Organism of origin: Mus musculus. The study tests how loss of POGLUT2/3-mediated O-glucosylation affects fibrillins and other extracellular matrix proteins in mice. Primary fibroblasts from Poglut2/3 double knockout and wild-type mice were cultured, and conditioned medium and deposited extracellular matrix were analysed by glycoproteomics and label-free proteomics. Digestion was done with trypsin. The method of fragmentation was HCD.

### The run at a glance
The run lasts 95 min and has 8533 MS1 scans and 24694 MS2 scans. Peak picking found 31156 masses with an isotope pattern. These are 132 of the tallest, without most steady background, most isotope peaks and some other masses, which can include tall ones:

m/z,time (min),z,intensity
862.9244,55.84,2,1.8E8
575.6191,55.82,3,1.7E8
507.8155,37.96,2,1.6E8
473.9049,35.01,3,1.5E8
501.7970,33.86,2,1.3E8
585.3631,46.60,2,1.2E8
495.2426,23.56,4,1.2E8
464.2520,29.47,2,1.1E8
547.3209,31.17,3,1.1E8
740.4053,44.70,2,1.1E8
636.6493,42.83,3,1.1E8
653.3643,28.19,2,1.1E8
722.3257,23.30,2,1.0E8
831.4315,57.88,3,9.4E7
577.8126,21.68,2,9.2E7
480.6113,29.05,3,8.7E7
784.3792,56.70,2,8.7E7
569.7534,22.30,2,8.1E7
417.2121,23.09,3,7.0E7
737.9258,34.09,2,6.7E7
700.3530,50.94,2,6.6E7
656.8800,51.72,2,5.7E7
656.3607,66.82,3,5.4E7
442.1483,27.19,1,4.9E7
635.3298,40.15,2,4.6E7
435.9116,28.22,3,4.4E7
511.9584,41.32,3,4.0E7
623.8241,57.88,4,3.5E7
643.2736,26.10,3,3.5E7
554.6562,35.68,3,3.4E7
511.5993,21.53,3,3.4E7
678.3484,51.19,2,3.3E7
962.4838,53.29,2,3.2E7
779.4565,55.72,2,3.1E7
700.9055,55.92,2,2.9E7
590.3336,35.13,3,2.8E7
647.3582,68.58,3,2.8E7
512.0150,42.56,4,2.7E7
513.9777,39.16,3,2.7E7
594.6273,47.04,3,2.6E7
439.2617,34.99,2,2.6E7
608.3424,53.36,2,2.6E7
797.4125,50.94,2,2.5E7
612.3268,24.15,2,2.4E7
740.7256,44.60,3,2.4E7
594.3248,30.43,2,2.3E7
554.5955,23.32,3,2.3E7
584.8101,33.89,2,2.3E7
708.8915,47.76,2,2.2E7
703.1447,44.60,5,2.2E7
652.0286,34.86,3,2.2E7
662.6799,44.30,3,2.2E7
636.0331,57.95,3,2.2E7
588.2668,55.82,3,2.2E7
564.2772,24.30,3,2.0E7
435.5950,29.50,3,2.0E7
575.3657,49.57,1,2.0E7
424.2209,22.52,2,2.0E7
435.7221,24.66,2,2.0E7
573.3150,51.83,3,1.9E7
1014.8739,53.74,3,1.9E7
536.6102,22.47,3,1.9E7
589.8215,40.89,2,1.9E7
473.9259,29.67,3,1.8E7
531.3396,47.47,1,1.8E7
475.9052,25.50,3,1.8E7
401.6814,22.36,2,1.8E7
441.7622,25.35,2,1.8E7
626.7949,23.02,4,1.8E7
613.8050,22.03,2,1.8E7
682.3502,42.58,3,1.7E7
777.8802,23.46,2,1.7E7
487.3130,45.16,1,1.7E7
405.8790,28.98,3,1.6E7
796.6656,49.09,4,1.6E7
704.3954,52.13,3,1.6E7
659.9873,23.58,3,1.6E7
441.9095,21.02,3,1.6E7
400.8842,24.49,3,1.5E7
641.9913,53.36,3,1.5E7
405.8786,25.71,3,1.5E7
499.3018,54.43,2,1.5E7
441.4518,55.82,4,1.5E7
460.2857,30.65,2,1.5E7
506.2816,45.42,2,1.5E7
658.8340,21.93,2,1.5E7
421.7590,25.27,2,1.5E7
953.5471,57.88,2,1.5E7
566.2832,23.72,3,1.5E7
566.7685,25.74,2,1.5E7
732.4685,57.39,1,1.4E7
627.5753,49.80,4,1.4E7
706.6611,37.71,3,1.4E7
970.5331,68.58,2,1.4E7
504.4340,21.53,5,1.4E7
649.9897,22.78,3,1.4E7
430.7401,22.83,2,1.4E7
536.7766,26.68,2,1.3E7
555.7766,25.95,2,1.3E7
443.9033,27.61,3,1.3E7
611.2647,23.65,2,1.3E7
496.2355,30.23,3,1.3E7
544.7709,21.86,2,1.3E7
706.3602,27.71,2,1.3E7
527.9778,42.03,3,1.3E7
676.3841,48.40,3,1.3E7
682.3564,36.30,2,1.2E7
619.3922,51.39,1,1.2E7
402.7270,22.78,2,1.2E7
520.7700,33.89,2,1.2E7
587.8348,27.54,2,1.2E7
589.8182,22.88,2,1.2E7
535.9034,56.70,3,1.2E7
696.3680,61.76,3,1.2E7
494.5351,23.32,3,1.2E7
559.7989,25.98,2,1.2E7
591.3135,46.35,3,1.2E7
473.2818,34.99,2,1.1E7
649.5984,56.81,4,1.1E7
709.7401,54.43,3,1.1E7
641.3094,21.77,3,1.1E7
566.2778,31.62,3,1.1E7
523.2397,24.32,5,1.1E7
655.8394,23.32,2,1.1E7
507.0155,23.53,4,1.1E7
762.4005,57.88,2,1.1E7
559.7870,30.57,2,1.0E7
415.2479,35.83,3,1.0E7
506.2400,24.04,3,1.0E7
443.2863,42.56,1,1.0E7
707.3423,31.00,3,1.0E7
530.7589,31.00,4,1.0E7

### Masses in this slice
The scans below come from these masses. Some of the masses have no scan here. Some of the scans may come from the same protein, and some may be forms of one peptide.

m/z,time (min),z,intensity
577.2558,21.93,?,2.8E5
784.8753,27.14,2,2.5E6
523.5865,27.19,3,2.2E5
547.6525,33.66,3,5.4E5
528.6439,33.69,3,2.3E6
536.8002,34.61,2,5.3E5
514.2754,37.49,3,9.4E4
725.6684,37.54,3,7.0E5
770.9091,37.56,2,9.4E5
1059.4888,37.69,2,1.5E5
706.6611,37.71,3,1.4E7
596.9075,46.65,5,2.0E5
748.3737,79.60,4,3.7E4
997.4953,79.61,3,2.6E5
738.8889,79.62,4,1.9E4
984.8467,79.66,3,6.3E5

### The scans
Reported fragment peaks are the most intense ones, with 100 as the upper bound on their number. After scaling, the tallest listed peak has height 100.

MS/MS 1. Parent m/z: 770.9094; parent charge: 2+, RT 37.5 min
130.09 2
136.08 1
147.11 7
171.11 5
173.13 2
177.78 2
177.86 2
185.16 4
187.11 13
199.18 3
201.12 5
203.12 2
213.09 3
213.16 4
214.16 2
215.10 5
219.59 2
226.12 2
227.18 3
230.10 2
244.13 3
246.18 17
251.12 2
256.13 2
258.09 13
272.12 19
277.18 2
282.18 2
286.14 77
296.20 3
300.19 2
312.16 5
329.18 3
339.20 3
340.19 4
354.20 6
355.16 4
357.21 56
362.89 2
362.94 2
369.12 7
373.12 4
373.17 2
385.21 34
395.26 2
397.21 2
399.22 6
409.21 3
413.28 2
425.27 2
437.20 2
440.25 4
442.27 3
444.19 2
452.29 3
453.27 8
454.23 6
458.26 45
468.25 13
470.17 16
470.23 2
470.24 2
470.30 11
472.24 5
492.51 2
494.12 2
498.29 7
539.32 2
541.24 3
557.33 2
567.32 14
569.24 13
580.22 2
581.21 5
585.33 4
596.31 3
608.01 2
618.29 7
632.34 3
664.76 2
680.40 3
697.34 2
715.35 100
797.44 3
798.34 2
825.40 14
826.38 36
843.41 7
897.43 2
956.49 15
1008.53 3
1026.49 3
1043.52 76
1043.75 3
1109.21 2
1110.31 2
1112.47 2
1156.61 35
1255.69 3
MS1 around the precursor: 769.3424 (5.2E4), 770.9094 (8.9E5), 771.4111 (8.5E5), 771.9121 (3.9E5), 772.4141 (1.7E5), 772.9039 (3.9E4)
Peak annotations:
130.09 y1-NH3
147.11 y1
171.11 b2
173.13 internal IS-CO
185.16 internal VI-CO
187.11 internal DV-CO
201.12 internal IS
213.09 internal PD
213.16 internal VI
215.10 internal DV
226.12 internal QP
230.10 internal PC[+57.0215]-CO
246.18 y2
258.09 internal PC[+57.0215]
272.12 internal GDV
282.18 internal VIS-H2O
286.14 b3
300.19 internal VIS
312.16 internal PDV
329.18 internal SIQ
339.20 internal IQP
357.21 a4
373.12 internal C[+57.0215]PD
385.21 b4
413.28 internal VISI
440.25 y4-H2O
442.27 internal ISIQ
458.26 y4
470.17 internal PC[+57.0215]PD
470.30 a5
498.29 b5
567.32 b6-H2O
569.24 internal PC[+57.0215]PDV
618.29 y5
680.40 b7-H2O
697.34 y6-H2O
715.35 y6
825.40 y7-H2O
826.38 y7-NH3
843.41 y7
956.49 y8
1026.49 y9-NH3
1043.52 y9
1156.61 y10
Sequence: LGDVISIQPC[+57.0215]PDVK
Probability correct: 99%
Alternative assignments: none in contention
Protein: Transitional endoplasmic reticulum ATPase (Vcp, Q01853)

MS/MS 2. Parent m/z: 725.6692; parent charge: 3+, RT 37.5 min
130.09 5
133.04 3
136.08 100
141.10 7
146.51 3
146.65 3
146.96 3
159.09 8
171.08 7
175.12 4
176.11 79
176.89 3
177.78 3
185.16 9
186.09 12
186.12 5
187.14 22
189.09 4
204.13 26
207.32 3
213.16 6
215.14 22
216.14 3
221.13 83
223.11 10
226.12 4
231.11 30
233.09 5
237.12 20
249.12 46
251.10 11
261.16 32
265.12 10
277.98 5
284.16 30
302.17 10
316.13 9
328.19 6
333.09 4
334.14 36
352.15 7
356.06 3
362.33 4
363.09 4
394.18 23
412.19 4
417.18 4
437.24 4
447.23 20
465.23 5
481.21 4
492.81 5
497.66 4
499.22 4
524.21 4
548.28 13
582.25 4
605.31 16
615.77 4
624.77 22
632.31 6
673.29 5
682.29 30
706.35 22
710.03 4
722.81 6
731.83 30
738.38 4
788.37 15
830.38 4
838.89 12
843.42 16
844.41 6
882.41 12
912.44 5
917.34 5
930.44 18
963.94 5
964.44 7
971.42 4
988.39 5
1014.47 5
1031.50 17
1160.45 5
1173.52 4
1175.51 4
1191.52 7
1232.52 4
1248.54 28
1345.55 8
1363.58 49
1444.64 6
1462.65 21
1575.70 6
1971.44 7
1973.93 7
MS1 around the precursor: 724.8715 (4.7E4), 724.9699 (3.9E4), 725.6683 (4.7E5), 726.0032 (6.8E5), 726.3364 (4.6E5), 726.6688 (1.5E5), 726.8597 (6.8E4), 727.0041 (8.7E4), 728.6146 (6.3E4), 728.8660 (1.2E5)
Peak annotations: none made
Sequence: no reliable match

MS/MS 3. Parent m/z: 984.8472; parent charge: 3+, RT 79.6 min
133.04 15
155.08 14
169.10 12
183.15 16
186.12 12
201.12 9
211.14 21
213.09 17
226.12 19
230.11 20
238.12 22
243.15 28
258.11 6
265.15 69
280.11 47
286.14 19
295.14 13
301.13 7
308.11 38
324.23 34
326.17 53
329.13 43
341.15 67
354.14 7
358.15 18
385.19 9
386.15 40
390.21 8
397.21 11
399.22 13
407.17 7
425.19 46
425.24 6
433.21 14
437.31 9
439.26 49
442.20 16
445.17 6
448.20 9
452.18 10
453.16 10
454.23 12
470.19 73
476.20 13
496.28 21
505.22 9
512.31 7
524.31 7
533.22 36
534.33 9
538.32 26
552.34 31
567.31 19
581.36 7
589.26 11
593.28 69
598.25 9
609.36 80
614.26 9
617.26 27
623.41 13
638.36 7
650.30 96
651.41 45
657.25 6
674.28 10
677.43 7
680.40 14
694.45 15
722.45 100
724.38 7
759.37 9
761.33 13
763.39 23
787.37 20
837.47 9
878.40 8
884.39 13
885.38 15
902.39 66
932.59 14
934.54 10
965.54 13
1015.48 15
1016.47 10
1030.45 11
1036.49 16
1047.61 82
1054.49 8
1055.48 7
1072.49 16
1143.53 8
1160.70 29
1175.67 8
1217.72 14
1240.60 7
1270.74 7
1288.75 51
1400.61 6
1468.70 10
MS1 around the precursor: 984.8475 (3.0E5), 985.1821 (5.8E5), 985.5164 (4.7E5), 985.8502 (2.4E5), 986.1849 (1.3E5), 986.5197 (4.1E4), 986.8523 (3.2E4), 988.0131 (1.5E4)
Peak annotations:
133.04 imm C(cam)
183.15 a2
211.14 b2
226.12 internal GAP
265.15 y2
286.14 internal DVA
324.23 b3
326.17 internal PLD
329.13 internal PAC[+57.0215]
341.15 internal PDQ
386.15 internal GPAC[+57.0215]
397.21 internal APLD
399.22 internal IDVA
407.17 y3-H2O
425.19 y3
433.21 internal FGLD
437.31 b4
439.26 internal PIID
470.19 internal PDQE
476.20 internal PAC[+57.0215]F
496.28 internal PLDIG
534.33 b5-H2O
538.32 internal PIIDV
552.34 b5
567.31 internal PLDIGA
593.28 y5
609.36 internal PIIDVA
617.26 internal PDQEF
650.30 y6
651.41 b6
674.28 internal PDQEFG
694.45 a7
722.45 b7
763.39 y7
878.40 y8
932.59 b9
1047.61 b10
1160.70 b11
1217.72 b12
1270.74 b13-H2O
1288.75 b13
Sequence: LPIIDVAPLDIGAPDQEFGLDIGPAC[+57.0215]FV
Probability correct: 99%
Alternative assignments: none in contention
Protein: Collagen alpha-1(I) chain (Col1a1, P11087)

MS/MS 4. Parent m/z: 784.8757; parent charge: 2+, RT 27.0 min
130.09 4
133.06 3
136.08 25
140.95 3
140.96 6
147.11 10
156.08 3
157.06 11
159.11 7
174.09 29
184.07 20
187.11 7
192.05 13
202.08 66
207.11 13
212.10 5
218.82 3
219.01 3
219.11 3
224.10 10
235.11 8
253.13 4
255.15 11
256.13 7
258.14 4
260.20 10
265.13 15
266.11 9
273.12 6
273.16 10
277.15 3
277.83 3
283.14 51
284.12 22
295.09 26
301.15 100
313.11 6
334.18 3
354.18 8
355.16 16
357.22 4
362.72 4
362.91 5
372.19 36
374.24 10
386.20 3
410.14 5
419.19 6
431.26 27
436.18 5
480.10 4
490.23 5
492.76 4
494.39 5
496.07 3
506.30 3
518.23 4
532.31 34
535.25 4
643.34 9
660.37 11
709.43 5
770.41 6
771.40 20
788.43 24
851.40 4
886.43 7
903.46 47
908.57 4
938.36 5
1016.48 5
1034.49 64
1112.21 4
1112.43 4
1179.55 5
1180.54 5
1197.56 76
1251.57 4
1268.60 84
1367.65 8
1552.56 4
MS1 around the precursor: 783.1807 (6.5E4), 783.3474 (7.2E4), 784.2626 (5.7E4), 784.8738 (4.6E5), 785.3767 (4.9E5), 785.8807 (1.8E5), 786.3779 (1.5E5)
Peak annotations:
130.09 y1-NH3
136.08 imm Y
147.11 y1
159.11 internal SV-CO
174.09 a2
184.07 b2-H2O
187.11 internal SV
202.08 b2
207.11 internal AY-CO
235.11 internal AY
258.14 internal SVA
260.20 y2
273.12 internal TGN
273.16 a3
283.14 b3-H2O
284.12 b3-NH3
301.15 b3
334.18 internal VAY
354.18 b4-H2O
355.16 b4-NH3
357.22 y3-NH3
372.19 b4
374.24 y3
386.20 y7-NH3^2
410.14 internal YMD
431.26 y4
518.23 b5-NH3
532.31 y5
535.25 b5
643.34 y6-NH3
660.37 y6
770.41 y7-H2O
771.40 y7-NH3
788.43 y7
886.43 y8-NH3
903.46 y8
1016.48 y9-H2O
1034.49 y9
1179.55 y10-H2O
1180.54 y10-NH3
1197.56 y10
1251.57 y11-NH3
1268.60 y11
1367.65 y12
Sequence: NSVAYMDQQTGNLK
Probability correct: 99%
Alternative assignments: none in contention
Protein: Collagen alpha-1(I) chain (Col1a1, P11087)

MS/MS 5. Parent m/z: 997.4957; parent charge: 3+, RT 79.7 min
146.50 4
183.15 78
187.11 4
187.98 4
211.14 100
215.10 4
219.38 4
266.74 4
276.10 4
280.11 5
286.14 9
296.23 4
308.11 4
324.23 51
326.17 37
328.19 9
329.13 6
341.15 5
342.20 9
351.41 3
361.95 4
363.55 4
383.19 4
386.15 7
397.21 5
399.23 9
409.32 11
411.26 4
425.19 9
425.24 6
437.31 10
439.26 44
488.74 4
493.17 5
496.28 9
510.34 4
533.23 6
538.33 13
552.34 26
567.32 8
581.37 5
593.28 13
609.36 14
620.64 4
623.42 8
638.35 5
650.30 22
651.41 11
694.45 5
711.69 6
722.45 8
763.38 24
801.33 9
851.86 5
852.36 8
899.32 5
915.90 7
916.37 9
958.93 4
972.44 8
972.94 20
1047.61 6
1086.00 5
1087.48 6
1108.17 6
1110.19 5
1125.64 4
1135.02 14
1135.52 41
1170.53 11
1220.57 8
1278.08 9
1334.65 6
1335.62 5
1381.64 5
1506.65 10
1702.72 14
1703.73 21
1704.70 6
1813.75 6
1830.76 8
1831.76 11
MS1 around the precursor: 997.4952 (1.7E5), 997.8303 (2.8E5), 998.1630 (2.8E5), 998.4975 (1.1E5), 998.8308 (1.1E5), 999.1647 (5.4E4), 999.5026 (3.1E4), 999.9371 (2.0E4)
Relative to scan 3, the neutral mass is about 37.95 Da heavier. The peaks in common include scan 3's b5, b6, b7, b10, y3, y5, y6 and y7.
Peak annotations:
183.15 a2
187.11 internal DV-CO
211.14 b2
215.10 internal DV
280.11 internal C[+57.0215]F-CO
286.14 internal DVA
296.23 a3
308.11 internal C[+57.0215]F
324.23 b3
326.17 internal PLD
328.19 internal IDV
341.15 internal PDQ
342.20 internal IID
386.15 internal GPAC[+57.0215]
397.21 internal APLD
399.23 internal IDVA
409.32 a4
425.19 y3
437.31 b4
439.26 internal PIID
538.33 internal PIIDV
552.34 b5
567.32 internal PLDIGA
593.28 y5
609.36 internal PIIDVA
623.42 a6
650.30 y6
651.41 b6
694.45 a7
722.45 b7
763.38 y7
916.37 y8
1047.61 b10
1702.72 y15
1703.73 y15 13C
1813.75 y17-NH3
1830.76 y17
1831.76 y17 13C
Sequence: LPIIDVAPLDIGAPDQEFGLDIGPAC[+57.0215]FV, carrying a potassium ion in place of a proton (+37.956 Da) at an undetermined site
Probability correct: 90%
Alternative assignments: none in contention
Protein: Collagen alpha-1(I) chain (Col1a1, P11087)

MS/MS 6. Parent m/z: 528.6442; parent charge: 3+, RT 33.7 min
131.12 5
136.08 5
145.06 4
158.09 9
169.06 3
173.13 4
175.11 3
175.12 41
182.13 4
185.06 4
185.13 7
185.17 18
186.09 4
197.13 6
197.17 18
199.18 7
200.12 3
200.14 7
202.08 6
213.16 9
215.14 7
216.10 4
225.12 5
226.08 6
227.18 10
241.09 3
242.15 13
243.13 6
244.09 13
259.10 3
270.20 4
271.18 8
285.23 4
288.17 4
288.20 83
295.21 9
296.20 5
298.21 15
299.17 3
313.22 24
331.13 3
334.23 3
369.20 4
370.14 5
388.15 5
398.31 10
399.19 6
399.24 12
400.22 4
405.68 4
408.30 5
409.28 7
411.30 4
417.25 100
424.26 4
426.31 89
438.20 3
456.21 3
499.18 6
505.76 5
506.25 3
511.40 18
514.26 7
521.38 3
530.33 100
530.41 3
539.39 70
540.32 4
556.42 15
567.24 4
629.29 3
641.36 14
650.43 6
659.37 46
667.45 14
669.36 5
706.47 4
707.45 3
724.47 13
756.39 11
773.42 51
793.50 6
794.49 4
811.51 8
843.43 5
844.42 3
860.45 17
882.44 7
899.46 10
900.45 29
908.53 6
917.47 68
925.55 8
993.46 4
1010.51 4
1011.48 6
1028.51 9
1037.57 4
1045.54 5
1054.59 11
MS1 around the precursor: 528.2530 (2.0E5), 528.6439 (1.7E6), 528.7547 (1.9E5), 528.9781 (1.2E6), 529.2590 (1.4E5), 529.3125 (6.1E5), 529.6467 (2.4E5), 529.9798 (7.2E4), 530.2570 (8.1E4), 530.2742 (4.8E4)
Peak annotations:
145.06 internal GS
158.09 y1-NH3
175.12 y1
182.13 b2-H2O
185.13 internal AL
186.09 internal QG
199.18 internal LL-CO
200.12 y3-H2O^2
200.14 b2
202.08 internal SN
215.14 internal EI-CO
216.10 internal NE-CO
225.12 internal EI-H2O
226.08 internal NE-H2O
227.18 internal LL
241.09 internal GSN-H2O
242.15 internal LQ
243.13 internal EI
244.09 internal NE
259.10 internal GSN
270.20 b5^2
271.18 y2-NH3
285.23 a3
288.20 y2
295.21 b3-H2O
296.20 b3-NH3
298.21 internal ALL
299.17 internal LQG
313.22 b3
331.13 internal SNE
334.23 b6^2
388.15 internal GSNE
398.31 a4
399.24 y3-H2O
408.30 b4-H2O
409.28 b4-NH3
411.30 internal ALLL
417.25 y3
426.31 b4
511.40 a5
514.26 y9-H2O^2
521.38 b5-H2O
530.33 y4
539.39 b5
641.36 y5-H2O
659.37 y5
667.45 b6
706.47 b7-H2O
707.45 b7-NH3
724.47 b7
756.39 y6-NH3
773.42 y6
793.50 b8-H2O
811.51 b8
860.45 y7
899.46 y8-H2O
900.45 y8-NH3
917.47 y8
925.55 b9
1028.51 y9-NH3
1037.57 b10-NH3
1054.59 b10
Sequence: KALLLQGSNEIELR
Probability correct: 99%
Alternative assignments: none in contention
Protein: Collagen alpha-1(I) chain (Col1a1, P11087)

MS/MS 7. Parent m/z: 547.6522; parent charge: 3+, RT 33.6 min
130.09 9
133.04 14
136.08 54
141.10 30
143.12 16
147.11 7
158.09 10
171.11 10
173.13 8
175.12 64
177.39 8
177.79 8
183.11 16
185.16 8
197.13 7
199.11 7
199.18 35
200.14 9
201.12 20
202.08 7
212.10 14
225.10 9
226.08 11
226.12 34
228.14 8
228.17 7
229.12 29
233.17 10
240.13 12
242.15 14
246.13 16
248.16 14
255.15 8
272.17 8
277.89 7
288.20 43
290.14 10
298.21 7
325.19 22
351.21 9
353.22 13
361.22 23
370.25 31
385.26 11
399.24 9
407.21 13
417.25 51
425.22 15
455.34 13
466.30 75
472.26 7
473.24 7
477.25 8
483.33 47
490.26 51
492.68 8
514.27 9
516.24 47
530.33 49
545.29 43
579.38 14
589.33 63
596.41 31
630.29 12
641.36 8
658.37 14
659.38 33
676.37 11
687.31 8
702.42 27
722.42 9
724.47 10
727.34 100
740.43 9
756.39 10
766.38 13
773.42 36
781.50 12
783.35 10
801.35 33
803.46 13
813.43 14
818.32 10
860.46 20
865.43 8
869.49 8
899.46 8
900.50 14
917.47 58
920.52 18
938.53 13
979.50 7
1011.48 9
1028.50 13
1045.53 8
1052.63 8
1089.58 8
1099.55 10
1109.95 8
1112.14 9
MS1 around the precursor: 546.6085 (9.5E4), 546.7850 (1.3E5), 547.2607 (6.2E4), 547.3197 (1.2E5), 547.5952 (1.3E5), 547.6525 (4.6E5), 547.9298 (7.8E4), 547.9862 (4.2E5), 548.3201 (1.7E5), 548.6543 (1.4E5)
Against scan 6, the neutral mass is about 57.02 Da heavier. Recurring here: that scan's y1, y2, y3, y4, y5, y6, y7 and y8. Shifted by that mass: scan 6's b3 to 370.25, b4 to 483.33, b5 to 596.41, b6 to 724.47, b7 to 781.50.
Peak annotations:
158.09 y1-NH3
175.12 y1
233.17 b4-H2O^2
240.13 b2-NH3
288.20 y2
298.21 internal ALL
353.22 b3-NH3
370.25 b3
399.24 y3-H2O
417.25 y3
455.34 a4
466.30 b4-NH3
483.33 b4
514.27 y9-H2O^2
530.33 y4
579.38 b5-NH3
596.41 b5
641.36 y5-H2O
659.38 y5
724.47 b6
756.39 y6-NH3
773.42 y6
781.50 b7
860.46 y7
899.46 y8-H2O
917.47 y8
1028.50 y9-NH3
1045.53 y9
Sequence: [+57.0215]-KALLLQGSNEIELR
Probability correct: 70%
Alternative assignments: something else (prob. 30%)
Protein: Collagen alpha-1(I) chain (Col1a1, P11087), if the peptide is right

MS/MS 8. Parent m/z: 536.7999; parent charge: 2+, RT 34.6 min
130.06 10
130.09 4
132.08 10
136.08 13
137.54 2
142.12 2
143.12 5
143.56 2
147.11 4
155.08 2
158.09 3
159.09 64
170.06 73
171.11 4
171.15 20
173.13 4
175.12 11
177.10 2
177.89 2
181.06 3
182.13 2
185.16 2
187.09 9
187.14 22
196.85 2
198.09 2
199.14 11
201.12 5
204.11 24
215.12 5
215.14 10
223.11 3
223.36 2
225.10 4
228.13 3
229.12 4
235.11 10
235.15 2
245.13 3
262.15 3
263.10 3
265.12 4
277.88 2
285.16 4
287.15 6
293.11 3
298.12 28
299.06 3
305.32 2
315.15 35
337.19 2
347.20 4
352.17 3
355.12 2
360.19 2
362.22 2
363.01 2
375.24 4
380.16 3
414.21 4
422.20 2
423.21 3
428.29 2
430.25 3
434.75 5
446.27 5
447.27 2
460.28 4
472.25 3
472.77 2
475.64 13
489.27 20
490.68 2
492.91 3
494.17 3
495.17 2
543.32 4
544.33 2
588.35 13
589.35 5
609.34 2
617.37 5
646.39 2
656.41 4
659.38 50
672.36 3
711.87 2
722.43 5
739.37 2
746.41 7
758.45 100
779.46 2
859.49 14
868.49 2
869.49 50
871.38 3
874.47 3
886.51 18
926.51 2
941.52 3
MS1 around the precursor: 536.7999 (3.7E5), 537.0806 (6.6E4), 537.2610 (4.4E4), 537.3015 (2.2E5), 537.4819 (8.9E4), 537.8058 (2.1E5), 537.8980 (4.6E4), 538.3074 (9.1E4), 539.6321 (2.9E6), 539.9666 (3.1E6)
Peak annotations:
143.12 internal VA-CO
158.09 y1-NH3
159.09 imm W
171.11 internal VA
173.13 internal LS-CO
175.12 y1
201.12 internal LS
228.13 internal QV
245.13 y2-NH3
262.15 y2
285.16 internal AVN
287.15 a2
298.12 b2-NH3
315.15 b2
375.24 y3
414.21 b3
434.75 y8-H2O^2
472.25 y4-NH3
489.27 y4
588.35 y5
659.38 y6
758.45 y7
869.49 y8-NH3
886.51 y8
Sequence: WQVAVNLSR
Probability correct: 99%
Alternative assignments: none in contention
Protein: Cadherin-2 (Cdh2, P15116)

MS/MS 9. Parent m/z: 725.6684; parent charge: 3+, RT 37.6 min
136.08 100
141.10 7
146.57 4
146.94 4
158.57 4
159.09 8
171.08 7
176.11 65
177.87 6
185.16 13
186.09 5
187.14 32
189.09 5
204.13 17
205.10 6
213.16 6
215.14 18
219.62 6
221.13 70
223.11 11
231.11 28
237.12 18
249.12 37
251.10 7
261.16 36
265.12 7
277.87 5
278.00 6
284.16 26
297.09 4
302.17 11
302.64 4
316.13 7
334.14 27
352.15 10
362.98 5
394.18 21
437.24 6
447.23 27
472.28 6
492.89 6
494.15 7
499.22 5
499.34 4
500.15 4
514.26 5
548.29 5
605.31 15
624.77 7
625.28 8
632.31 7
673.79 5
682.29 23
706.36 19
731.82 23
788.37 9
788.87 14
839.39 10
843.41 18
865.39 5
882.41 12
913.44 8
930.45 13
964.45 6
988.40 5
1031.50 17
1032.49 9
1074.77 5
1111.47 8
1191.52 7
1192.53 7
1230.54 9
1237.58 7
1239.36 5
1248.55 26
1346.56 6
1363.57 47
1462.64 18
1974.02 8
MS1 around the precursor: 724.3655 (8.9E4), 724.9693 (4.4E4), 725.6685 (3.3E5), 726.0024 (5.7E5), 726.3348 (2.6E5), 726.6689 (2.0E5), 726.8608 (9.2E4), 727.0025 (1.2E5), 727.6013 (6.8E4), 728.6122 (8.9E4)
Peak annotations: none made
Sequence: no reliable match

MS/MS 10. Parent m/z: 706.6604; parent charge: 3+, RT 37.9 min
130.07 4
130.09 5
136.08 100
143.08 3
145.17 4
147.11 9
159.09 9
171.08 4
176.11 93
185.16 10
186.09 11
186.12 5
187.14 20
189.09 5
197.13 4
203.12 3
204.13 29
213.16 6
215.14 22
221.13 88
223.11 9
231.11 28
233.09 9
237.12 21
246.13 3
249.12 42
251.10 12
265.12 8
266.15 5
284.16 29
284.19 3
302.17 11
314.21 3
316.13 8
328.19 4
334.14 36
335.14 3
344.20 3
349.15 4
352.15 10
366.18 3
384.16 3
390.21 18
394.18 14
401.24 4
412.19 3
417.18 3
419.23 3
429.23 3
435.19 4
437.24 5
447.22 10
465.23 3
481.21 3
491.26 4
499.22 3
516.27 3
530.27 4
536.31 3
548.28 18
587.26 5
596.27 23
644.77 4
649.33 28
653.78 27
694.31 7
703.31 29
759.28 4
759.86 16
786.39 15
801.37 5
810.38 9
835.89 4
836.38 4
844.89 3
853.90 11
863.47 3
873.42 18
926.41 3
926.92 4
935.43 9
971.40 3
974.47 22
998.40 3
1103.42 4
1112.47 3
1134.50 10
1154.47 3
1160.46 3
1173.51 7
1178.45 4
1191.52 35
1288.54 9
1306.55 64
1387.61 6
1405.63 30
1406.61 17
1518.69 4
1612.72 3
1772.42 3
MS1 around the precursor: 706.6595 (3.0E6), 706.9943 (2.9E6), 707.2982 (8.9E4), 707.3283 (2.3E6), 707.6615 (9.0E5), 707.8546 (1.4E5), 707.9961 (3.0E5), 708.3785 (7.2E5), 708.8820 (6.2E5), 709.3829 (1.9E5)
Peak annotations:
130.09 y1-NH3
136.08 imm Y
147.11 y1
159.09 imm W
171.08 internal ST-H2O
185.16 internal LV-CO
186.12 y2-H2O
187.14 internal TL-CO
189.09 internal ST
197.13 internal TL-H2O
204.13 y2
213.16 internal LV
215.14 internal TL
221.13 a2
223.11 internal YS-CO
231.11 b2-H2O
233.09 internal YS-H2O
237.12 internal TY-CO
249.12 b2
251.10 internal YS
265.12 internal TY
284.16 internal STL-H2O
302.17 internal STL
314.21 internal TLV
328.19 internal LVD
334.14 internal TYS-H2O
352.15 internal TYS
390.21 y3
394.18 b3-H2O
401.24 internal STLV
412.19 b3
429.23 internal TLVD
465.23 internal YSTL
481.21 b4-H2O
491.26 y4
499.22 b4
530.27 y5-H2O
548.28 y5
587.26 y11-H2O^2
596.27 y11^2
644.77 y12-H2O^2
649.33 y6
653.78 y12^2
694.31 y13-H2O^2
703.31 y13^2
759.86 y14^2
786.39 y7
801.37 y15-H2O^2
810.38 y15^2
844.89 y16-H2O^2
853.90 y16^2
873.42 y8
926.41 y17-H2O^2
926.92 y17-NH3^2
935.43 y17^2
974.47 y9
1134.50 y10
1173.51 y11-H2O
1191.52 y11
1288.54 y12-H2O
1306.55 y12
1387.61 y13-H2O
1405.63 y13
1518.69 y14
Sequence: FTYSTLVDGC[+57.0215]TSHTGTWGK
Probability correct: 99%
Alternative assignments: none in contention
Protein: Collagen alpha-1(I) chain (Col1a1, P11087)

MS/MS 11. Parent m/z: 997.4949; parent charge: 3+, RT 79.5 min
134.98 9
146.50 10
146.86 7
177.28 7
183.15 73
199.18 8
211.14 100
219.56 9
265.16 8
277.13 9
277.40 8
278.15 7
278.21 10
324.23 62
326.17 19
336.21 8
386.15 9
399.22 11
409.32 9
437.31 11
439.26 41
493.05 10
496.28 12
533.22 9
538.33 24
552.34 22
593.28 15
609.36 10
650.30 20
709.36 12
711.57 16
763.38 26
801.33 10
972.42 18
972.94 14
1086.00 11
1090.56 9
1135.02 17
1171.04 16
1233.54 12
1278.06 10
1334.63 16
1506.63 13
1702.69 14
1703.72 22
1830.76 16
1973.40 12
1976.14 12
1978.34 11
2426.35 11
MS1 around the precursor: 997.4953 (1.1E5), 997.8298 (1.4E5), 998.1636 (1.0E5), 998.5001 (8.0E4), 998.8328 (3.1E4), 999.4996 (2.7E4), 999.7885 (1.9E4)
Peak annotations:
183.15 a2
211.14 b2
265.16 y2
324.23 b3
326.17 internal PLD
386.15 internal GPAC[+57.0215]
399.22 internal IDVA
409.32 a4
437.31 b4
439.26 internal PIID
496.28 internal PLDIG
538.33 internal PIIDV
552.34 b5
593.28 y5
650.30 y6
763.38 y7
1233.54 y11
1702.69 y15
1830.76 y17
Sequence: LPIIDVAPLDIGAPDQEFGLDIGPAC[+57.0215]FV plus a calcium ion in place of two protons (+37.947 Da), site not determined
Probability correct: 40%
Alternative assignments: something else (prob. 60%)
Protein: Collagen alpha-1(I) chain (Col1a1, P11087), if the peptide is right

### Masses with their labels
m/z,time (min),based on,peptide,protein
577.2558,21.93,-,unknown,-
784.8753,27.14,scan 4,NSVAYMDQQTGNLK,Col1a1
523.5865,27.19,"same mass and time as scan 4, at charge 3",NSVAYMDQQTGNLK,Col1a1
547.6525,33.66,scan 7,[+57.0215]-KALLLQGSNEIELR (uncertain),"Col1a1, if the peptide is right"
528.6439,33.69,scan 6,KALLLQGSNEIELR,Col1a1
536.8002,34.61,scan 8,WQVAVNLSR,Cdh2
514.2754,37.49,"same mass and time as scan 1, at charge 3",LGDVISIQPC[+57.0215]PDVK,Vcp
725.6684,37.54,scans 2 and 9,unknown,-
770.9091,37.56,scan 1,LGDVISIQPC[+57.0215]PDVK,Vcp
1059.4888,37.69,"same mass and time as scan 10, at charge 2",FTYSTLVDGC[+57.0215]TSHTGTWGK,Col1a1
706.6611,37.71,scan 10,FTYSTLVDGC[+57.0215]TSHTGTWGK,Col1a1
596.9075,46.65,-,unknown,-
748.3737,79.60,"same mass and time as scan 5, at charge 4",LPIIDVAPLDIGAPDQEFGLDIGPAC[+57.0215]FV + a potassium ion in place of a proton (+37.956 Da) (site open),Col1a1
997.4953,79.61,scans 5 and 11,"LPIIDVAPLDIGAPDQEFGLDIGPAC[+57.0215]FV plus a potassium ion in place of a proton (+37.956 Da), site not determined",Col1a1
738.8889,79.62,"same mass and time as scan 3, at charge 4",LPIIDVAPLDIGAPDQEFGLDIGPAC[+57.0215]FV,Col1a1
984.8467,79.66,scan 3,LPIIDVAPLDIGAPDQEFGLDIGPAC[+57.0215]FV,Col1a1

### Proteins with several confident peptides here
- Scans 3, 4, 5, 6 and 10: 4 peptides of Collagen alpha-1(I) chain (Col1a1, P11087). These scans cover residues 1361-1388, 1395-1413 and 1426-1453 of its 1453 residues. Scans 7 and 11 may belong here too.